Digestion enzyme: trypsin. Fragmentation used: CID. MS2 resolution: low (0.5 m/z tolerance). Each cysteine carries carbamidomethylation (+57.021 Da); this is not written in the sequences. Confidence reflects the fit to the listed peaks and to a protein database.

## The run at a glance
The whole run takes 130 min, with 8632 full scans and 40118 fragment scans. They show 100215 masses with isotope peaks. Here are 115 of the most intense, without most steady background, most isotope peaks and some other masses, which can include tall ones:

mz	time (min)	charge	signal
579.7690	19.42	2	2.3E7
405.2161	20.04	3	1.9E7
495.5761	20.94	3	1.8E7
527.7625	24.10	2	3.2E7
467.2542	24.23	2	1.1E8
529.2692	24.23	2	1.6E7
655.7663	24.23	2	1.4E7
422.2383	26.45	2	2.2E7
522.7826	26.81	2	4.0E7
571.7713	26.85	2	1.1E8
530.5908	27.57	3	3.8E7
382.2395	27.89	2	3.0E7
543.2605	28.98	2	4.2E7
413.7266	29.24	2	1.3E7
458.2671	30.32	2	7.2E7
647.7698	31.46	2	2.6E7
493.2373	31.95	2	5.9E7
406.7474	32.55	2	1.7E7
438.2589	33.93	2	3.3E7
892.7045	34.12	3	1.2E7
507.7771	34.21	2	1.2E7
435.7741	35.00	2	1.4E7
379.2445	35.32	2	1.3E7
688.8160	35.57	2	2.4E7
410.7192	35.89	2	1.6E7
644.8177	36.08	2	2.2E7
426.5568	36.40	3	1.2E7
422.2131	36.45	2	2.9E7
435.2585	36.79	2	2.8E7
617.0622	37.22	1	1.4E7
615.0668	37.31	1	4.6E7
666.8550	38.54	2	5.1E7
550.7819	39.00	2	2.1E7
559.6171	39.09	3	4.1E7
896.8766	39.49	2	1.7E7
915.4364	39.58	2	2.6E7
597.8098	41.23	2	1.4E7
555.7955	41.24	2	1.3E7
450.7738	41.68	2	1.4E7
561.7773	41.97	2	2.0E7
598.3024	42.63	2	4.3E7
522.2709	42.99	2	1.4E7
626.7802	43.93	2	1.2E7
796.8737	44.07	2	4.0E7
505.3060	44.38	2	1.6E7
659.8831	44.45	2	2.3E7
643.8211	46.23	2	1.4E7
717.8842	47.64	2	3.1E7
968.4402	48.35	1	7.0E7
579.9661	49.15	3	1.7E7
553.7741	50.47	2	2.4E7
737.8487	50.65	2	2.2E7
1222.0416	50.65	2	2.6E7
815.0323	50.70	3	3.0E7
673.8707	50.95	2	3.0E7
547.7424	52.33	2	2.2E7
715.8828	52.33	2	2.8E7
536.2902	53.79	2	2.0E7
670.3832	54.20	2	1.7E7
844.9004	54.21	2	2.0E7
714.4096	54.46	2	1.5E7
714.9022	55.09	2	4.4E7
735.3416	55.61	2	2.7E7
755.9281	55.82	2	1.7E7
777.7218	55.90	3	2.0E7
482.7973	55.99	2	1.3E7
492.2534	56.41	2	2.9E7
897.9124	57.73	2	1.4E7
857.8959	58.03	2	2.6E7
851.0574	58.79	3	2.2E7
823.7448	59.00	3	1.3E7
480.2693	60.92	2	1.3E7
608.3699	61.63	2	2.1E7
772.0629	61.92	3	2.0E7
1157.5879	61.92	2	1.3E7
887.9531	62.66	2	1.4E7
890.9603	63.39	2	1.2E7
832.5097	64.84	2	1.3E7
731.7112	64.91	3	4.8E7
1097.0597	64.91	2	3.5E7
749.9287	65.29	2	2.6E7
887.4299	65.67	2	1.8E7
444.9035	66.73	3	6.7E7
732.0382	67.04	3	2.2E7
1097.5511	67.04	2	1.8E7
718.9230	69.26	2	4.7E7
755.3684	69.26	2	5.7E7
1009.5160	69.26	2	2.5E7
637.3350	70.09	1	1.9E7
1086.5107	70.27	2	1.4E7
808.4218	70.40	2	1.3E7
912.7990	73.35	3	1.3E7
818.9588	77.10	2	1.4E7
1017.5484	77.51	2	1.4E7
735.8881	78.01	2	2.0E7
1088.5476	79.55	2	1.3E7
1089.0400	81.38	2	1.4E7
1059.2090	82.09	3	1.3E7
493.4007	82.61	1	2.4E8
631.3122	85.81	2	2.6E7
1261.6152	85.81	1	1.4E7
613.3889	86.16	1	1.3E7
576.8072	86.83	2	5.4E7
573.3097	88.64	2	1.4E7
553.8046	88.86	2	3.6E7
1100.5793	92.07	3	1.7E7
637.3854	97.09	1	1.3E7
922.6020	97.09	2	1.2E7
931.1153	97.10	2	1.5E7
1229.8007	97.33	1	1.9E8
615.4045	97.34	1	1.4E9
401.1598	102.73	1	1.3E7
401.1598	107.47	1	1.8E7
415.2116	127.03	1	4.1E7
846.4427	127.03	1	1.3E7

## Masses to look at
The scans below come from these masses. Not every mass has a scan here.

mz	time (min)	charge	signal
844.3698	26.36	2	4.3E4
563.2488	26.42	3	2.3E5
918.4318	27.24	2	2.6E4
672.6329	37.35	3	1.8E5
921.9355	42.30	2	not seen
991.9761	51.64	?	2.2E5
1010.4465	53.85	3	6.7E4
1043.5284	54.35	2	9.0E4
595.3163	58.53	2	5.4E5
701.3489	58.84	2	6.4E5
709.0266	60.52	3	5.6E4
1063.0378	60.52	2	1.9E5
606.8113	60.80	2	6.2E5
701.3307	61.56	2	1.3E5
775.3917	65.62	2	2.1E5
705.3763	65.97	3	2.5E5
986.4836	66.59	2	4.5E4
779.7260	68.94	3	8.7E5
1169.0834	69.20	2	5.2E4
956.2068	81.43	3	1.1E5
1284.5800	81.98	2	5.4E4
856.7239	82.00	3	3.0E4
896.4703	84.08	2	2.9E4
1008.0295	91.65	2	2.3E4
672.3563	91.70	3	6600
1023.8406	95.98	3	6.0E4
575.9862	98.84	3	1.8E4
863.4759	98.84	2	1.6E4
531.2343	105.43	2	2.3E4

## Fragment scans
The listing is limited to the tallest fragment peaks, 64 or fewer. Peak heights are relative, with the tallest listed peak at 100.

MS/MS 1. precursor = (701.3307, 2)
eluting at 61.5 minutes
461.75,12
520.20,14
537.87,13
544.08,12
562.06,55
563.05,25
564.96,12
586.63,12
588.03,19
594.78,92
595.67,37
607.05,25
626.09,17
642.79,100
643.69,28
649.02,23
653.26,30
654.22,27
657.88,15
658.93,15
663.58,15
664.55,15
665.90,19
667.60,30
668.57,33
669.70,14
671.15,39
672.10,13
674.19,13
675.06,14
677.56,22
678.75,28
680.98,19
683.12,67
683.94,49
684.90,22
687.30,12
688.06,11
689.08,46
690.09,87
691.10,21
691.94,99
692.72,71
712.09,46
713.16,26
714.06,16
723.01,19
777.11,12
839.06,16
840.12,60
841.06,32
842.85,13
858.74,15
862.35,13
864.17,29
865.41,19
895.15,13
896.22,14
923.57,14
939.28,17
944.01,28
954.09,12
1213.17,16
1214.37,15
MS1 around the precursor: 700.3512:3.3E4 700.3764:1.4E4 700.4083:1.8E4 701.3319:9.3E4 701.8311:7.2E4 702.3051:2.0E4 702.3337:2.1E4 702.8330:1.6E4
Peptide matches:
1. VDSFIQSSGEYAV | 0.90
Peak labels: 712.09 (y7), 840.12 (y8), 562.06 (b5), 690.09 (b6), 777.11 (b7), 864.17 (b8), 607.05 (y6-H2O), 544.08 (b5-H2O), 691.94 (prec-H2O++), 563.05 (b5 13C), 691.10 (b6 13C), 713.16 (y7 13C), 841.06 (y8 13C)

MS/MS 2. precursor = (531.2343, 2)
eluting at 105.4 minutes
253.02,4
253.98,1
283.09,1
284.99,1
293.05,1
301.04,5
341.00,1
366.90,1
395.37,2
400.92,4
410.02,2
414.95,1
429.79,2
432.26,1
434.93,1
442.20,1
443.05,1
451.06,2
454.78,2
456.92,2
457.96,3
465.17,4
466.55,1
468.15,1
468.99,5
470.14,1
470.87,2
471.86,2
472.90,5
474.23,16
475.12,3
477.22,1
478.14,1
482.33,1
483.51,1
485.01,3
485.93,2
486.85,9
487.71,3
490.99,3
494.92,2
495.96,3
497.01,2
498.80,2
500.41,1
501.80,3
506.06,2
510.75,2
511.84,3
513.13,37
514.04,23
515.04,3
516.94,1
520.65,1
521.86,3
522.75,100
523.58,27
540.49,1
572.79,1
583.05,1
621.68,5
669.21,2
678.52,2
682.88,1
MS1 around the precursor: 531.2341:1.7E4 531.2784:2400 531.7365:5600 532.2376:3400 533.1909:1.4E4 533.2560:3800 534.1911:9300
Peptide matches: no reliable match

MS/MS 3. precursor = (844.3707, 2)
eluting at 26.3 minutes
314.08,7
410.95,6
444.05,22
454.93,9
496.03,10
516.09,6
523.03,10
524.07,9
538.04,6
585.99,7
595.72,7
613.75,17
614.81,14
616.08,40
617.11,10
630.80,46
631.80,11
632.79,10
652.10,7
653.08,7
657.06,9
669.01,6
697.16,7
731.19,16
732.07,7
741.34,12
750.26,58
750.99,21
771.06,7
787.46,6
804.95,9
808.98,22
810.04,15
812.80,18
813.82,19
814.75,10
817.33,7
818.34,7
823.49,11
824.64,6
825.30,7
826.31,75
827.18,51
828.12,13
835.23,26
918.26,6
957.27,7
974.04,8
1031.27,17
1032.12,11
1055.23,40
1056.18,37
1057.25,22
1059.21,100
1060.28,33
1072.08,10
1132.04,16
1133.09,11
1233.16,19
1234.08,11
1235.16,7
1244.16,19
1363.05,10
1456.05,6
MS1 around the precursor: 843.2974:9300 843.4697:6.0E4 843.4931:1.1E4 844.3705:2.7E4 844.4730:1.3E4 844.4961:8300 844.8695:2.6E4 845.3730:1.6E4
Peptide matches:
1. TSHETTGGWDTAPDGR | 0.99
Peak labels: 444.05 (y4), 616.08 (y6), 731.19 (y7), 1031.27 (y10), 516.09 (y10++), 1233.16 (y12), 750.26 (y14++), 454.93 (b4), 657.06 (b6), 771.06 (b8), 1072.08 (b10), 1244.16 (b12), 741.34 (y14-H2O++), 538.04 (b5-H2O), 697.16 (b7-NH3), 835.23 (prec-H2O++), 617.11 (y6 13C), 732.07 (y7 13C), 1032.12 (y10 13C), 1234.08 (y12 13C)

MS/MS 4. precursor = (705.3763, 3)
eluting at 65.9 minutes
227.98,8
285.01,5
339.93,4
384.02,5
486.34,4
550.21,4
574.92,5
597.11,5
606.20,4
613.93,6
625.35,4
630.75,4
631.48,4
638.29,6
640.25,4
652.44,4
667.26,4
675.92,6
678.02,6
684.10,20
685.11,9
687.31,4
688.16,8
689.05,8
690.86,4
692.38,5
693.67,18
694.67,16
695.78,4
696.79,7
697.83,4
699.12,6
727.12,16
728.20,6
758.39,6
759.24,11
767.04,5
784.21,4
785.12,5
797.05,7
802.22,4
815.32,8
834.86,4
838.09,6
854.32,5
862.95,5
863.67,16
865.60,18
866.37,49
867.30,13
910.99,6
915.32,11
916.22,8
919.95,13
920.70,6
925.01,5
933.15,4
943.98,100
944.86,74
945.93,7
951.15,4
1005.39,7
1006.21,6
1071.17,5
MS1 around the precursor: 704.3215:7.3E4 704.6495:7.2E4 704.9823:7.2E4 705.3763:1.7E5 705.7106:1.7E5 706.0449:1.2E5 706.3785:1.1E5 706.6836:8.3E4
Peptide matches:
1. NLGVTLLQGDLYDHESLVK | 0.85
2. another sequence or form | 0.15
Peak labels: 638.29 (y11++), 759.24 (y13++), 815.32 (y14++), 866.37 (y15++), 915.32 (y16++), 943.98 (y17++), 285.01 (b3)

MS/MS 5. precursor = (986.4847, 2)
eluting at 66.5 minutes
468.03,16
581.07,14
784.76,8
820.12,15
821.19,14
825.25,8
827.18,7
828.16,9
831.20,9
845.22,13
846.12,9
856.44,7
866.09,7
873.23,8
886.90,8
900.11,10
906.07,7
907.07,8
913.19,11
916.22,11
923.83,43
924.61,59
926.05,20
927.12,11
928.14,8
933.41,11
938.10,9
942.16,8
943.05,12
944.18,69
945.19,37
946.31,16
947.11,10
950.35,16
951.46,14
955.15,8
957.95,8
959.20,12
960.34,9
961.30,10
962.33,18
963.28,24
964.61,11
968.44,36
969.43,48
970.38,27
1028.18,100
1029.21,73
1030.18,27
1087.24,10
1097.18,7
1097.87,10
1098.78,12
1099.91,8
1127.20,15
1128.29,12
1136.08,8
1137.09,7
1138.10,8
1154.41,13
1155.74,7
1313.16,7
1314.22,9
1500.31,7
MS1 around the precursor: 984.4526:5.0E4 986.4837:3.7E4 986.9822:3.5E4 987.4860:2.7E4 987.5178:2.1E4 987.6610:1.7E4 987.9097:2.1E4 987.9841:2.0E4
Peptide matches: not identified

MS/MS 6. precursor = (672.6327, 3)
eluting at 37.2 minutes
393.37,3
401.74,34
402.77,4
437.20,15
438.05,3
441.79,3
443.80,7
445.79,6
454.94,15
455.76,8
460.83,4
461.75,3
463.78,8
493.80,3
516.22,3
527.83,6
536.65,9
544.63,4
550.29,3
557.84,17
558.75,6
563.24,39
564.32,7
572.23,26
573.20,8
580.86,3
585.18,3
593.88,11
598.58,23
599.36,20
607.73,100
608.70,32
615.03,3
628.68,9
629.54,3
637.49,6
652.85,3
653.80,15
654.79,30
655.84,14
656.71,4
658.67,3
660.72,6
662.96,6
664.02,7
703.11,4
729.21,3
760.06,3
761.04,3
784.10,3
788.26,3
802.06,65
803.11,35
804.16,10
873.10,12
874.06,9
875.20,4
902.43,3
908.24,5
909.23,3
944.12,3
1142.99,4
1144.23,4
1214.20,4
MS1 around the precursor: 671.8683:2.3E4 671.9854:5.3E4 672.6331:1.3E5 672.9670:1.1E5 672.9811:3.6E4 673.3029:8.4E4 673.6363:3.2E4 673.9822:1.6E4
Peptide matches:
1. SHFDSWPAGSAAPTNEEGR | 0.90
Peak labels: 802.06 (y7), 401.74 (y7++), 437.20 (y8++), 516.22 (y10++), 628.68 (y13++), 536.65 (b10++), 572.23 (b11++), 607.73 (b12++), 463.78 (y9-H2O++), 563.24 (b11-H2O++), 803.11 (y7 13C)

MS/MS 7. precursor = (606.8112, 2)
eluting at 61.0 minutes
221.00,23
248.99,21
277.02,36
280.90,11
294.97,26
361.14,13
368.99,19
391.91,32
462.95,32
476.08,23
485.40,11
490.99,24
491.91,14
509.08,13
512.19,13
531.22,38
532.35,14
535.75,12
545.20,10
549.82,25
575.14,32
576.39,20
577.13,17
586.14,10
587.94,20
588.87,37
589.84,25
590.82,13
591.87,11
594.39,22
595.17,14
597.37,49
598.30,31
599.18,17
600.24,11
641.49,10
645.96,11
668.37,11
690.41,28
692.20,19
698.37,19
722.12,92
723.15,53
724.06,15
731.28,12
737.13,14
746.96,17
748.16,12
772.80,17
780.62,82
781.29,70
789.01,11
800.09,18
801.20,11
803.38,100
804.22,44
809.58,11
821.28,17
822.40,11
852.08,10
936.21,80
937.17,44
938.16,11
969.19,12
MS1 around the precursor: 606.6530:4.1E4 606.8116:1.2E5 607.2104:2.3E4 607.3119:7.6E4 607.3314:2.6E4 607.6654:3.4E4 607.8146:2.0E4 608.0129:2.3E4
Peptide matches:
1. FEDVFVDTLK | 0.99
Peak labels: 361.14 (y3), 476.08 (y4), 575.14 (y5), 722.12 (y6), 821.28 (y7), 936.21 (y8), 277.02 (b2), 391.91 (b3), 490.99 (b4), 737.13 (b6), 248.99 (a2), 597.37 (prec-H2O++), 723.15 (y6 13C), 822.40 (y7 13C), 937.17 (y8 13C)

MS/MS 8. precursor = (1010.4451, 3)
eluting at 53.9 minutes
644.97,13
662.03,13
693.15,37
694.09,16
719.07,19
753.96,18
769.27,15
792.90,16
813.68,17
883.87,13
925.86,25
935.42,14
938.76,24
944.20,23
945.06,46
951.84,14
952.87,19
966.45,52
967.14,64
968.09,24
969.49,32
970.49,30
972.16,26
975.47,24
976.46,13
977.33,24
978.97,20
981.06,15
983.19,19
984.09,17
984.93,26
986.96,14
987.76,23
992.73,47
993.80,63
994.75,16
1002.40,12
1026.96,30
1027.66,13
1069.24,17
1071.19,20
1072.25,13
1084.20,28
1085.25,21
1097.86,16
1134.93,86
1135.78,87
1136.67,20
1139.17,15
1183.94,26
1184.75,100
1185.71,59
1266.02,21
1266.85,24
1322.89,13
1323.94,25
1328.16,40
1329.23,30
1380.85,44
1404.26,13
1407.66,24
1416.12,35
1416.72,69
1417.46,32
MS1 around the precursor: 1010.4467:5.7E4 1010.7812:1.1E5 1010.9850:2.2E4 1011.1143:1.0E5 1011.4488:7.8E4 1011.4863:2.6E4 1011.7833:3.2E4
Peptide matches:
1. VVADNYVTDDSGTGVVHCAPAFGEDDYR | 0.99
Peak labels: 925.86 (y17++), 969.49 (y18++), 1026.96 (y19++), 1134.93 (y21++), 1184.75 (y22++), 1266.02 (y23++), 1380.85 (y25++), 1416.12 (y26++), 977.33 (b9), 981.06 (b19++)

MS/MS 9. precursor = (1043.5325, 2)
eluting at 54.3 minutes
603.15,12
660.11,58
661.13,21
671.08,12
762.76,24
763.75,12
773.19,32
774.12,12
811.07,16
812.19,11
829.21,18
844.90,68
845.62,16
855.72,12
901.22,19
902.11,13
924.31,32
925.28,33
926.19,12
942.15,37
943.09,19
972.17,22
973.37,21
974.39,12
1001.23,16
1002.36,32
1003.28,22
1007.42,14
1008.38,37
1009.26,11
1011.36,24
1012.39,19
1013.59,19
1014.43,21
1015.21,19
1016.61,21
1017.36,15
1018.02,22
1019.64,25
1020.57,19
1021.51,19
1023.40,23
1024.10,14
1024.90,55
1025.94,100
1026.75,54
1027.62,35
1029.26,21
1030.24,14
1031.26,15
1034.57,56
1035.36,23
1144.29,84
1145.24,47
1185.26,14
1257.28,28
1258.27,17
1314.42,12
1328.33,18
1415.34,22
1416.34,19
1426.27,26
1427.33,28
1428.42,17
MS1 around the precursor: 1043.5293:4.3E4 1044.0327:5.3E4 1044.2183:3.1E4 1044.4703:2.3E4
Peptide matches:
1. ASAEQALSALN(deam)GAQIGSQNVR | 0.80
2. ASAEQALSALNGAQ(deam)IGSQNVR | 0.10
Peak labels, assuming the first: 603.15 (y5), 660.11 (y6), 773.19 (y7), 901.22 (y8), 972.17 (y9), 1029.26 (y10), 1144.29 (y11), 1257.28 (y12), 1328.33 (y13), 1415.34 (y14), 671.08 (b7), 829.21 (b9), 942.15 (b10), 1185.26 (b13), 1426.27 (b15), 811.07 (b9-H2O), 1034.57 (prec-H2O++), 661.13 (y6 13C), 774.12 (y7 13C), 902.11 (y8 13C), 943.09 (b10 13C), 1030.24 (y10 13C), 1145.24 (y11 13C), 1258.27 (y12 13C), 1416.34 (y14 13C), 1427.33 (b15 13C)

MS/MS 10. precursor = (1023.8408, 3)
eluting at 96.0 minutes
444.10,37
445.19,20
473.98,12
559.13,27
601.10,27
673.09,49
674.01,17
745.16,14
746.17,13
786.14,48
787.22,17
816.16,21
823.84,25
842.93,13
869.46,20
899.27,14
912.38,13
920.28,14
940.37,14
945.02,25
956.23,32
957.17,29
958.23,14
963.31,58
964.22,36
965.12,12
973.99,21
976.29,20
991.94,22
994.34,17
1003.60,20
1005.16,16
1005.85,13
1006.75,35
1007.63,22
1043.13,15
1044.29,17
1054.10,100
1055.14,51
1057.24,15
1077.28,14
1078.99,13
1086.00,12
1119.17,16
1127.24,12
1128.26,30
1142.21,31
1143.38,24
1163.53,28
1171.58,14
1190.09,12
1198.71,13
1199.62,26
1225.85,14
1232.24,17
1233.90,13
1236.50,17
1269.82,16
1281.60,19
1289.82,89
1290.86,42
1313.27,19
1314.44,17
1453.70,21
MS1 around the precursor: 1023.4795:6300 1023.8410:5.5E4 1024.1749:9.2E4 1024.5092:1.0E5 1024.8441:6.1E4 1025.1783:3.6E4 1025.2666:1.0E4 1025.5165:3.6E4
Peptide matches:
1. TAFTAPGVAFPGNPFDFSAMSGLLNDPSIK | 0.90
Peak labels: 444.10 (y4), 559.13 (y5), 673.09 (y6), 786.14 (y7), 899.27 (y8), 956.23 (y9), 1054.10 (y20++), 1127.24 (y21++), 1289.82 (y25++), 745.16 (b8), 816.16 (b9), 963.31 (b10), 869.46 (b17++), 1057.24 (b21++), 1086.00 (b22++), 1142.21 (b23++), 1198.71 (b24++), 1313.27 (b26++), 473.98 (b5-H2O), 1190.09 (b24-H2O++), 674.01 (y6 13C), 787.22 (y7 13C), 964.22 (b10 13C)

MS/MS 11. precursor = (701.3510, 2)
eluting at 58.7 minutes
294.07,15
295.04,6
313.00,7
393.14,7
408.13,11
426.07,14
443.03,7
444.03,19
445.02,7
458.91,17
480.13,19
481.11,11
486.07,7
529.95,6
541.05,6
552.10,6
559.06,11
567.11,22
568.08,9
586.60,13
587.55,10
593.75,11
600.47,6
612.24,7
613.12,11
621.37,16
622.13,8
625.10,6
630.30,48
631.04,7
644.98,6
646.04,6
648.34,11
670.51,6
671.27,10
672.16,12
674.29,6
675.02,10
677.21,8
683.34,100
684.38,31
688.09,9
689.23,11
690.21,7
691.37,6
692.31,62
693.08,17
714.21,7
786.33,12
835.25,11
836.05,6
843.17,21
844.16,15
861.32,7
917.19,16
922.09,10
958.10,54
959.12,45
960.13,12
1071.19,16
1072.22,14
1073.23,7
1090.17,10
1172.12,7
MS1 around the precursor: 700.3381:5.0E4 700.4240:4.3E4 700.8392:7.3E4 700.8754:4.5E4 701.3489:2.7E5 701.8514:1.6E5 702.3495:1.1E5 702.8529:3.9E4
Peptide matches:
1. AASTLDFESSVFK | 0.99
Peak labels: 294.07 (y2), 393.14 (y3), 480.13 (y4), 567.11 (y5), 843.17 (y7), 958.10 (y8), 1071.19 (y9), 586.60 (y10++), 630.30 (y11++), 444.03 (b5), 559.06 (b6), 835.25 (b8), 922.09 (b9), 313.00 (b4-H2O), 426.07 (b5-H2O), 541.05 (b6-H2O), 688.09 (b7-H2O), 1090.17 (b11-H2O), 692.31 (prec-H2O++), 445.02 (b5 13C), 568.08 (y5 13C), 1072.22 (y9 13C)

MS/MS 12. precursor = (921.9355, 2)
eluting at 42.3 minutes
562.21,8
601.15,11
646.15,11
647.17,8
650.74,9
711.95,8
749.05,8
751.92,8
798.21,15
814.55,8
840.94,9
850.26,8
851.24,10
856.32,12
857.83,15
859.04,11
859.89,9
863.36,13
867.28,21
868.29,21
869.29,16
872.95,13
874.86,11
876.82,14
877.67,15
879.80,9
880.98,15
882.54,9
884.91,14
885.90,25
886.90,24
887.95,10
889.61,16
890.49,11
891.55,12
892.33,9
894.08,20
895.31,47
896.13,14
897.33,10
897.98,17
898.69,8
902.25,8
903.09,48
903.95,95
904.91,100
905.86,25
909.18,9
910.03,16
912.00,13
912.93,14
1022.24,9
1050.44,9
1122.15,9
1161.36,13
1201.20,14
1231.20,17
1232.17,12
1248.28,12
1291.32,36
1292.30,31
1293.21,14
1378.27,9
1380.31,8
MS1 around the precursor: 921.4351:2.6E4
Peptide matches:
1. VFGCSPGSTEATTLEASK selected as M+1 | 0.50
2. another sequence or form | 0.50
Peak labels: 1050.44 (y10), 1291.32 (y13), 1022.24 (b10), 1292.30 (y13 13C)

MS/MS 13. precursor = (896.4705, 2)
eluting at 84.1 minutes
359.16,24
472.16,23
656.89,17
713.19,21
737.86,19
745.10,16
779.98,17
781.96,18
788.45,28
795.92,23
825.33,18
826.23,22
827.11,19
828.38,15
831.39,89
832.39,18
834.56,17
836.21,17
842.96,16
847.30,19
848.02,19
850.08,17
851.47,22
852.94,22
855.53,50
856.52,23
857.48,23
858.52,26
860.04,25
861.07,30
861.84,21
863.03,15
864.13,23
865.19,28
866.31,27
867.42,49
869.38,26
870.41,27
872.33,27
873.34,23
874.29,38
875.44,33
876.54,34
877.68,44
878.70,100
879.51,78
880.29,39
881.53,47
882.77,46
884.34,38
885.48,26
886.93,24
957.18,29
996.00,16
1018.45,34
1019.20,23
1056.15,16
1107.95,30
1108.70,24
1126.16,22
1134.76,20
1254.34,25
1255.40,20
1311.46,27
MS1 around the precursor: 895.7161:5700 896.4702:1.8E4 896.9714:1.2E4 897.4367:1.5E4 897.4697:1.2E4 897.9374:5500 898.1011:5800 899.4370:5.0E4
Peptide matches:
1. TDTYGPAEMIQILAIR | 0.70
2. another sequence or form | 0.30
Peak labels: 359.16 (y3), 472.16 (y4), 737.86 (y13++), 788.45 (y14++)

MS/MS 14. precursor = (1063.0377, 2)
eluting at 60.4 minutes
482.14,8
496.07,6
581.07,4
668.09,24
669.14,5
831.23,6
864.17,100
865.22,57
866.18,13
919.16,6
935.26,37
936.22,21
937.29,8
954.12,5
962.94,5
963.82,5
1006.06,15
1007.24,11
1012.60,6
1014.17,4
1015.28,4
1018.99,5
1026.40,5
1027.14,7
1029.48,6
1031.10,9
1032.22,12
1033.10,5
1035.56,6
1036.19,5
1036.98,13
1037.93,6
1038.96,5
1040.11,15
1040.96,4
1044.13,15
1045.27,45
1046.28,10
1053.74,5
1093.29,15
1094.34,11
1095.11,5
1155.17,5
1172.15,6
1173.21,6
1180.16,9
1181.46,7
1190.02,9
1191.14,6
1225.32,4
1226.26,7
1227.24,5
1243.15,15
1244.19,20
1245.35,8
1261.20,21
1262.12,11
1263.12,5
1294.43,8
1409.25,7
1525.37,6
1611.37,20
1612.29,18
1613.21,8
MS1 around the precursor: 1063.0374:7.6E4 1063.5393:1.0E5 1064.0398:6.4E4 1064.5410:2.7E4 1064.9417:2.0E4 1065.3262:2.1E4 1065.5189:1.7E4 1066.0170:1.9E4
Peptide matches:
1. LSSLISDDNSSAAPVSVTSFK | 0.99
Peak labels: 482.14 (y4), 581.07 (y5), 668.09 (y6), 864.17 (y8), 935.26 (y9), 1093.29 (y11), 1294.43 (y13), 1611.37 (y16), 919.16 (y18++), 962.94 (y19++), 831.23 (b8), 1032.22 (b10), 1261.20 (b13), 496.07 (b5-H2O), 1014.17 (b10-H2O), 1173.21 (b12-NH3), 1244.19 (b13-NH3), 1053.74 (prec-H2O++), 669.14 (y6 13C), 865.22 (y8 13C), 936.22 (y9 13C), 1033.10 (b10 13C), 1094.34 (y11 13C), 1245.35 (b13-NH3 13C), 1262.12 (b13 13C), 1612.29 (y16 13C)

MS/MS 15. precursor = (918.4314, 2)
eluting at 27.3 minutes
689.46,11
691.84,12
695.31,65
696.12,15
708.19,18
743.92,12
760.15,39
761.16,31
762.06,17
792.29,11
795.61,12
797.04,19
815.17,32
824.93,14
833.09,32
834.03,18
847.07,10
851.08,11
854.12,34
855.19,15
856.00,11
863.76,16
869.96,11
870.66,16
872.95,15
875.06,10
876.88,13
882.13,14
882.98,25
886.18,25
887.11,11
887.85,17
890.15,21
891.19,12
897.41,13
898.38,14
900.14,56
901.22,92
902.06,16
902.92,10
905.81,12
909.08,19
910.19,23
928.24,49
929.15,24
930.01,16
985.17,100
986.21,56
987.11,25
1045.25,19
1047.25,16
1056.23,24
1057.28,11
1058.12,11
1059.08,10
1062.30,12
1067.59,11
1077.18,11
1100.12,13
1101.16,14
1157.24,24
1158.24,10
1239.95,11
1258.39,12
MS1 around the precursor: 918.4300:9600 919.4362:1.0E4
Peptide matches:
1. TSGSGTSTTAGPAPNATAMR | 0.90
Peak labels: 760.15 (y7), 928.24 (y9), 985.17 (y10), 1056.23 (y11), 1157.24 (y12), 1258.39 (y13), 851.08 (b10), 833.09 (b10-H2O), 890.15 (b11-H2O), 909.08 (prec-H2O++), 834.03 (b10-H2O 13C), 891.19 (b11-H2O 13C), 929.15 (y9 13C), 986.21 (y10 13C), 1057.28 (y11 13C), 1158.24 (y12 13C)

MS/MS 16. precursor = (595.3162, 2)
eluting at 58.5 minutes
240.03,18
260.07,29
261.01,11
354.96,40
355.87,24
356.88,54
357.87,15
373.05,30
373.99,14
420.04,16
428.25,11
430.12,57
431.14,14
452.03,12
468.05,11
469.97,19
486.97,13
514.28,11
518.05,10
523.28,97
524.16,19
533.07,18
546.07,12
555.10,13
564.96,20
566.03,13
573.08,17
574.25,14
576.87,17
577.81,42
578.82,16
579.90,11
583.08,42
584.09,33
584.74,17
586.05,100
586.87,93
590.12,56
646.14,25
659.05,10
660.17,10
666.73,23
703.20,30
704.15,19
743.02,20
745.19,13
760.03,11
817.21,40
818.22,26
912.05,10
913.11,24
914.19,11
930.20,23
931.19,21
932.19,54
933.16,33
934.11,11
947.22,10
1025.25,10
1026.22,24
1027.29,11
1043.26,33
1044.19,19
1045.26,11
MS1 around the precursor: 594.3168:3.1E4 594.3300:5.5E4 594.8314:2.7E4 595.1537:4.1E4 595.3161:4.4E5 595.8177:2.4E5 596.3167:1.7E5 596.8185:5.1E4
Peptide matches:
1. GSLDNLCGLIK | 0.85
2. GSLDNLCGLLK | 0.15
Peak labels, assuming the first: 260.07 (y2), 373.05 (y3), 430.12 (y4), 590.12 (y5), 703.20 (y6), 817.21 (y7), 932.19 (y8), 523.28 (y9++), 486.97 (b5), 930.20 (b9), 1043.26 (b10), 573.08 (y5-NH3), 240.03 (b3-H2O), 354.96 (b4-H2O), 469.97 (b5-NH3), 583.08 (b6-NH3), 1025.25 (b10-H2O), 586.05 (prec-H2O++), 431.14 (y4 13C), 818.22 (y7 13C), 933.16 (y8 13C), 1044.19 (b10 13C)

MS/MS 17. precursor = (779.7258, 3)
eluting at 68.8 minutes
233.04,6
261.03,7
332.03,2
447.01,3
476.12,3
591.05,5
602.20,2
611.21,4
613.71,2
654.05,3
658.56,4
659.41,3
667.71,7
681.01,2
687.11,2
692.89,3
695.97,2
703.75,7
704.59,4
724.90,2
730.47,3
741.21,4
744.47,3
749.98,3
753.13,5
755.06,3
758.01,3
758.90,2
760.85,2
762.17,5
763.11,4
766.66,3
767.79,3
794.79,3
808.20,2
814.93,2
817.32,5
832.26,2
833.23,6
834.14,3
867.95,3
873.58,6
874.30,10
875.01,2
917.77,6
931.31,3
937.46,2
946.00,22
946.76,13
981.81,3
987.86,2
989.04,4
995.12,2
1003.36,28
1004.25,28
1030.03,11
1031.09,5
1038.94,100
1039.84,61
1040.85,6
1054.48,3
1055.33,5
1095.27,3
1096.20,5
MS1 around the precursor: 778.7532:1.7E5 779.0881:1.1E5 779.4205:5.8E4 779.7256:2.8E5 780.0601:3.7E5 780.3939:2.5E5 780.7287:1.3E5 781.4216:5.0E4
Peptide matches:
1. FLADGSGTYTHALGLELDLSEK | 0.99
Peak labels: 833.23 (y7), 794.79 (y14++), 946.00 (y18++), 1038.94 (y20++), 261.03 (b2), 332.03 (b3), 447.01 (b4), 667.71 (b13++), 817.32 (b16++), 931.31 (b18++), 987.86 (b19++), 1030.03 (y20-H2O++), 233.04 (a2), 874.30 (y16++ or b17++), 1003.36 (y9 or y19++), 834.14 (y7 13C)

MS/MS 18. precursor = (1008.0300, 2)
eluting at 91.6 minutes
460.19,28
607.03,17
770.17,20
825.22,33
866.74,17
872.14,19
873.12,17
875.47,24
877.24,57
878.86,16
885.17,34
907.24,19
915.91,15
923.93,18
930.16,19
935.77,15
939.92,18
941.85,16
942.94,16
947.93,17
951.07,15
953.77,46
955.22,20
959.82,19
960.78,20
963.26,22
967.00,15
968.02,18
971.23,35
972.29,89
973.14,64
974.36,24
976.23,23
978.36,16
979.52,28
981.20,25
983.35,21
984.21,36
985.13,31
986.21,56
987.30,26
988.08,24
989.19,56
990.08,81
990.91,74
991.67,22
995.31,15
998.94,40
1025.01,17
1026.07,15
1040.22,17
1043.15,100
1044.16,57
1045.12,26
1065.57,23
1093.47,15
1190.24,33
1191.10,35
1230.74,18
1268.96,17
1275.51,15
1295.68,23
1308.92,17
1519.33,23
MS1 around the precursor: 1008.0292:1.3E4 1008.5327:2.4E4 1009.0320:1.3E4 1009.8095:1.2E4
Peptide matches:
1. IVALVTDLFGTDYFDVAR | 0.99
Peak labels: 607.03 (y5), 770.17 (y6), 885.17 (y7), 986.21 (y8), 1043.15 (y9), 1190.24 (y10), 1519.33 (y13), 825.22 (b8), 972.29 (b9), 998.94 (prec-H2O++), 973.14 (b9 13C), 987.30 (y8 13C), 1044.16 (y9 13C)

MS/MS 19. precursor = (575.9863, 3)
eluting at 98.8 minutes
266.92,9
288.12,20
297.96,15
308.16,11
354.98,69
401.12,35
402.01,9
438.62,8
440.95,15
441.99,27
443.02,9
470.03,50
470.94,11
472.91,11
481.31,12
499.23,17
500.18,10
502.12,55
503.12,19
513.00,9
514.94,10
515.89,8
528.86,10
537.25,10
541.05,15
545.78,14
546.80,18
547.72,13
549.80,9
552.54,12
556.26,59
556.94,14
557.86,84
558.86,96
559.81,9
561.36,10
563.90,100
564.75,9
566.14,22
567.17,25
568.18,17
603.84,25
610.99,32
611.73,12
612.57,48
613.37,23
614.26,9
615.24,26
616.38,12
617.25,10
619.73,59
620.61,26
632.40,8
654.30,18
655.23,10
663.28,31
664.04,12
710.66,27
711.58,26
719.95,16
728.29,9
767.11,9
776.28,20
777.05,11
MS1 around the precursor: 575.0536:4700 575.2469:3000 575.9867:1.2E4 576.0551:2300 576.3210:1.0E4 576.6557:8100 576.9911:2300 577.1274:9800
Peptide matches:
1. ETSGLFEYALLTILR | 0.99
Peak labels: 288.12 (y2), 401.12 (y3), 502.12 (y4), 615.24 (y5), 728.29 (y6), 619.73 (y10++), 556.26 (b10++), 612.57 (b11++), 663.28 (b12++), 719.95 (b13++), 776.28 (b14++), 402.01 (y3 13C), 503.12 (y4 13C), 616.38 (y5 13C)

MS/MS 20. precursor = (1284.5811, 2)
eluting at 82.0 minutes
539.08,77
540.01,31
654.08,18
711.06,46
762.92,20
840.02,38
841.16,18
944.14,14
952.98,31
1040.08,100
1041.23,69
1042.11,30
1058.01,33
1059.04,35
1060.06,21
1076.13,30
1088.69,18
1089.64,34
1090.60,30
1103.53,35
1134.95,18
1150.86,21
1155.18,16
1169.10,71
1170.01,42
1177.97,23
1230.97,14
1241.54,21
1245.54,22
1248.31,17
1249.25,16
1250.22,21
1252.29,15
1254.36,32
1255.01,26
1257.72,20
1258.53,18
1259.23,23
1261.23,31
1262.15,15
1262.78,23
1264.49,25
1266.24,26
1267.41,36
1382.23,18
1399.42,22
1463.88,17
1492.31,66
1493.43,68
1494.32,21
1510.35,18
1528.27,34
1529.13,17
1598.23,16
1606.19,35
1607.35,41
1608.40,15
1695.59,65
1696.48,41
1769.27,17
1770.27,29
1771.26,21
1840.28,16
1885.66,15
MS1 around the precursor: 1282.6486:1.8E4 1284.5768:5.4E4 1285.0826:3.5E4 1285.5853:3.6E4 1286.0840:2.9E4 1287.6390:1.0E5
Peptide matches:
1. SGAFGTYDYNPLLESLEGN(deam)SGYGR | 0.85
2. another sequence or form | 0.15
Peak labels: 539.08 (y5), 654.08 (y6), 711.06 (y7), 840.02 (y8), 952.98 (y9), 1040.08 (y10), 1169.10 (y11), 1492.31 (y14), 1103.53 (y20++), 1076.13 (b10), 1399.42 (b13), 1528.27 (b14), 944.14 (b9-H2O), 1058.01 (b10-H2O), 1059.04 (b10-NH3), 1155.18 (b11-H2O), 1382.23 (b13-NH3), 1510.35 (b14-H2O), 1598.23 (b15-NH3), 540.01 (y5 13C), 841.16 (y8 13C), 1041.23 (y10 13C), 1060.06 (b10-NH3 13C), 1170.01 (y11 13C), 1493.43 (y14 13C), 1529.13 (b14 13C)

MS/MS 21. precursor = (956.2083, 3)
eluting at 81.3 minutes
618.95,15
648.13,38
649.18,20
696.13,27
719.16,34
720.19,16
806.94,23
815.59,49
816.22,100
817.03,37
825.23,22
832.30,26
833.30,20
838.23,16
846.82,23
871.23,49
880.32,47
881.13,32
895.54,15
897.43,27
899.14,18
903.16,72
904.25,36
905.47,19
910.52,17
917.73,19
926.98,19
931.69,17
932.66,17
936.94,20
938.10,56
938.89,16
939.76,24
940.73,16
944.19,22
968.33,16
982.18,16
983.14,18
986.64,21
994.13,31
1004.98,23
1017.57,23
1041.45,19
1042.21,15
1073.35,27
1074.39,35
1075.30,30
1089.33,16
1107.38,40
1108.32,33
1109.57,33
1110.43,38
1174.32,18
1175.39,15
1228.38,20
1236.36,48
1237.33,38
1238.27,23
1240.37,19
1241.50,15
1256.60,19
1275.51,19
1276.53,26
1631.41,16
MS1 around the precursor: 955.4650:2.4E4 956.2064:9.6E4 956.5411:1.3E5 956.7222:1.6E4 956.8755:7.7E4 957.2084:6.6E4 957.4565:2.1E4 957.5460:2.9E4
Peptide matches:
1. GLIKPGESVLIEPTSGNTGIALAFIAAAR | 0.90
Peak labels: 648.13 (y6), 719.16 (y7), 832.30 (y8), 903.16 (y9), 1073.35 (y11), 1174.32 (y12), 816.22 (y17++), 880.32 (y18++), 936.94 (y19++), 1228.38 (y25++), 994.13 (b10), 1107.38 (b11), 1236.36 (b12), 846.82 (b17++), 897.43 (b18++), 982.18 (b20++), 1074.39 (b22++), 1110.43 (b23++), 1240.37 (b25++), 1275.51 (b26++), 1089.33 (b11-H2O), 649.18 (y6 13C), 720.19 (y7 13C), 904.25 (y9 13C), 1108.32 (b11 13C), 1175.39 (y12 13C), 1237.33 (b12 13C)

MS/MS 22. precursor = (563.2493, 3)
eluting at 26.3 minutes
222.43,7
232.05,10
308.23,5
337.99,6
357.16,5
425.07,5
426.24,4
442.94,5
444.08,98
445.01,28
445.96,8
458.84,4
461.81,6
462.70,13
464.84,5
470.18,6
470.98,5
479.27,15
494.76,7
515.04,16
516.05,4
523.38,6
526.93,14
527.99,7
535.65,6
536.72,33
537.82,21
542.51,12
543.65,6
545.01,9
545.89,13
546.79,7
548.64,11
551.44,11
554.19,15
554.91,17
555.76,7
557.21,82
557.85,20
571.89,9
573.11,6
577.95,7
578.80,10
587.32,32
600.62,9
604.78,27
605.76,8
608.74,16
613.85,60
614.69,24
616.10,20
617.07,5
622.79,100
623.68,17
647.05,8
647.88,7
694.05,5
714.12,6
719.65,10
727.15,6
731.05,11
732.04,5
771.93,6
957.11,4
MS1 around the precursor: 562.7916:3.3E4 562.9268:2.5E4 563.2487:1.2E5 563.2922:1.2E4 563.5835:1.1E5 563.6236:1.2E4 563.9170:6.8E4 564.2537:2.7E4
The same neutral mass as scan 3, in a different charge state and at about the same time. Recurring here: scan 3's y4, y6 and y7.
Peptide matches:
1. TSHETTGGWDTAPDGR | 0.99
Peak labels: 232.05 (y2), 444.08 (y4), 515.04 (y5), 616.10 (y6), 731.05 (y7), 479.27 (b9++), 536.72 (b10++), 587.32 (b11++), 622.79 (b12++), 613.85 (b12-H2O++), 719.65 (b14-H2O++), 557.21 (prec-H2O+++), 445.01 (y4 13C), 732.04 (y7 13C)

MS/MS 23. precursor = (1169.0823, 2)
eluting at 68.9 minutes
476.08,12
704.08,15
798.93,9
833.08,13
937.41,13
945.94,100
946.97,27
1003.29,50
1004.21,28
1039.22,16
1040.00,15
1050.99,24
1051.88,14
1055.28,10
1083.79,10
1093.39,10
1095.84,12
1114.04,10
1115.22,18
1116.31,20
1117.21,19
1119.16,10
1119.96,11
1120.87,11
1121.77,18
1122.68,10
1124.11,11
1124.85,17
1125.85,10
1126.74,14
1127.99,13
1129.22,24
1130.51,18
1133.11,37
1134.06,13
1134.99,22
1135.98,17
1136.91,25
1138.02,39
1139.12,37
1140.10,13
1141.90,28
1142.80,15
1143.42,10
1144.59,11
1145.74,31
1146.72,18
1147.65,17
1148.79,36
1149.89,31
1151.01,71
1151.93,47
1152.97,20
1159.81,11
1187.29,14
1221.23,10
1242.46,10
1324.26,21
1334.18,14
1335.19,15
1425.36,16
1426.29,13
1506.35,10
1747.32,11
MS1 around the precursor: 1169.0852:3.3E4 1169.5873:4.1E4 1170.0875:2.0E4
Peptide matches:
1. FLADGSGTYTHALGLELDLSEK | 0.99
Peak labels: 476.08 (y4), 704.08 (y6), 833.08 (y7), 1003.29 (y9), 1116.31 (y10), 1187.29 (y11), 1324.26 (y12), 1425.36 (y13), 945.94 (y18++), 1221.23 (b12), 1095.84 (b21++ or y21++), 1159.81 (prec-H2O++), 1004.21 (y9 13C), 1426.29 (y13 13C)

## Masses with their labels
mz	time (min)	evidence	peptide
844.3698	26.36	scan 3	TSHETTGGWDTAPDGR
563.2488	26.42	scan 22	TSHETTGGWDTAPDGR
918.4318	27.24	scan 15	TSGSGTSTTAGPAPNATAMR
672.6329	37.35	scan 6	SHFDSWPAGSAAPTNEEGR
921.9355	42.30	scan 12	VFGCSPGSTEATTLEASK selected as M+1 (uncertain)
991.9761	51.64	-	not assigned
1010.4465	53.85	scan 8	VVADNYVTDDSGTGVVHCAPAFGEDDYR
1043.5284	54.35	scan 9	ASAEQALSALN(deam)GAQIGSQNVR (site uncertain)
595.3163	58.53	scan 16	GSLDNLCGLIK
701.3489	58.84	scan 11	AASTLDFESSVFK
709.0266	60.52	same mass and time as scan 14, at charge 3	LSSLISDDNSSAAPVSVTSFK
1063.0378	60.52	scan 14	LSSLISDDNSSAAPVSVTSFK
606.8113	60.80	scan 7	FEDVFVDTLK
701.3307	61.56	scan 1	VDSFIQSSGEYAV
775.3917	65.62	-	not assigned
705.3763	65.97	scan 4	NLGVTLLQGDLYDHESLVK
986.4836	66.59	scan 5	not assigned
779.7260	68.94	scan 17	FLADGSGTYTHALGLELDLSEK
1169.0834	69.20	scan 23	FLADGSGTYTHALGLELDLSEK
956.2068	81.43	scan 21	GLIKPGESVLIEPTSGNTGIALAFIAAAR
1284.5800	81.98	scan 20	SGAFGTYDYNPLLESLEGN(deam)SGYGR
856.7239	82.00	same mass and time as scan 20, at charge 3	SGAFGTYDYNPLLESLEGN(deam)SGYGR
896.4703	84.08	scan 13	TDTYGPAEMIQILAIR (uncertain)
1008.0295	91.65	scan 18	IVALVTDLFGTDYFDVAR
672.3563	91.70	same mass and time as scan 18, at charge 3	IVALVTDLFGTDYFDVAR
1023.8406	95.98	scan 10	TAFTAPGVAFPGNPFDFSAMSGLLNDPSIK
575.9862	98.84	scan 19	ETSGLFEYALLTILR
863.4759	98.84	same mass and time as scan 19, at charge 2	ETSGLFEYALLTILR
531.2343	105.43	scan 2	not assigned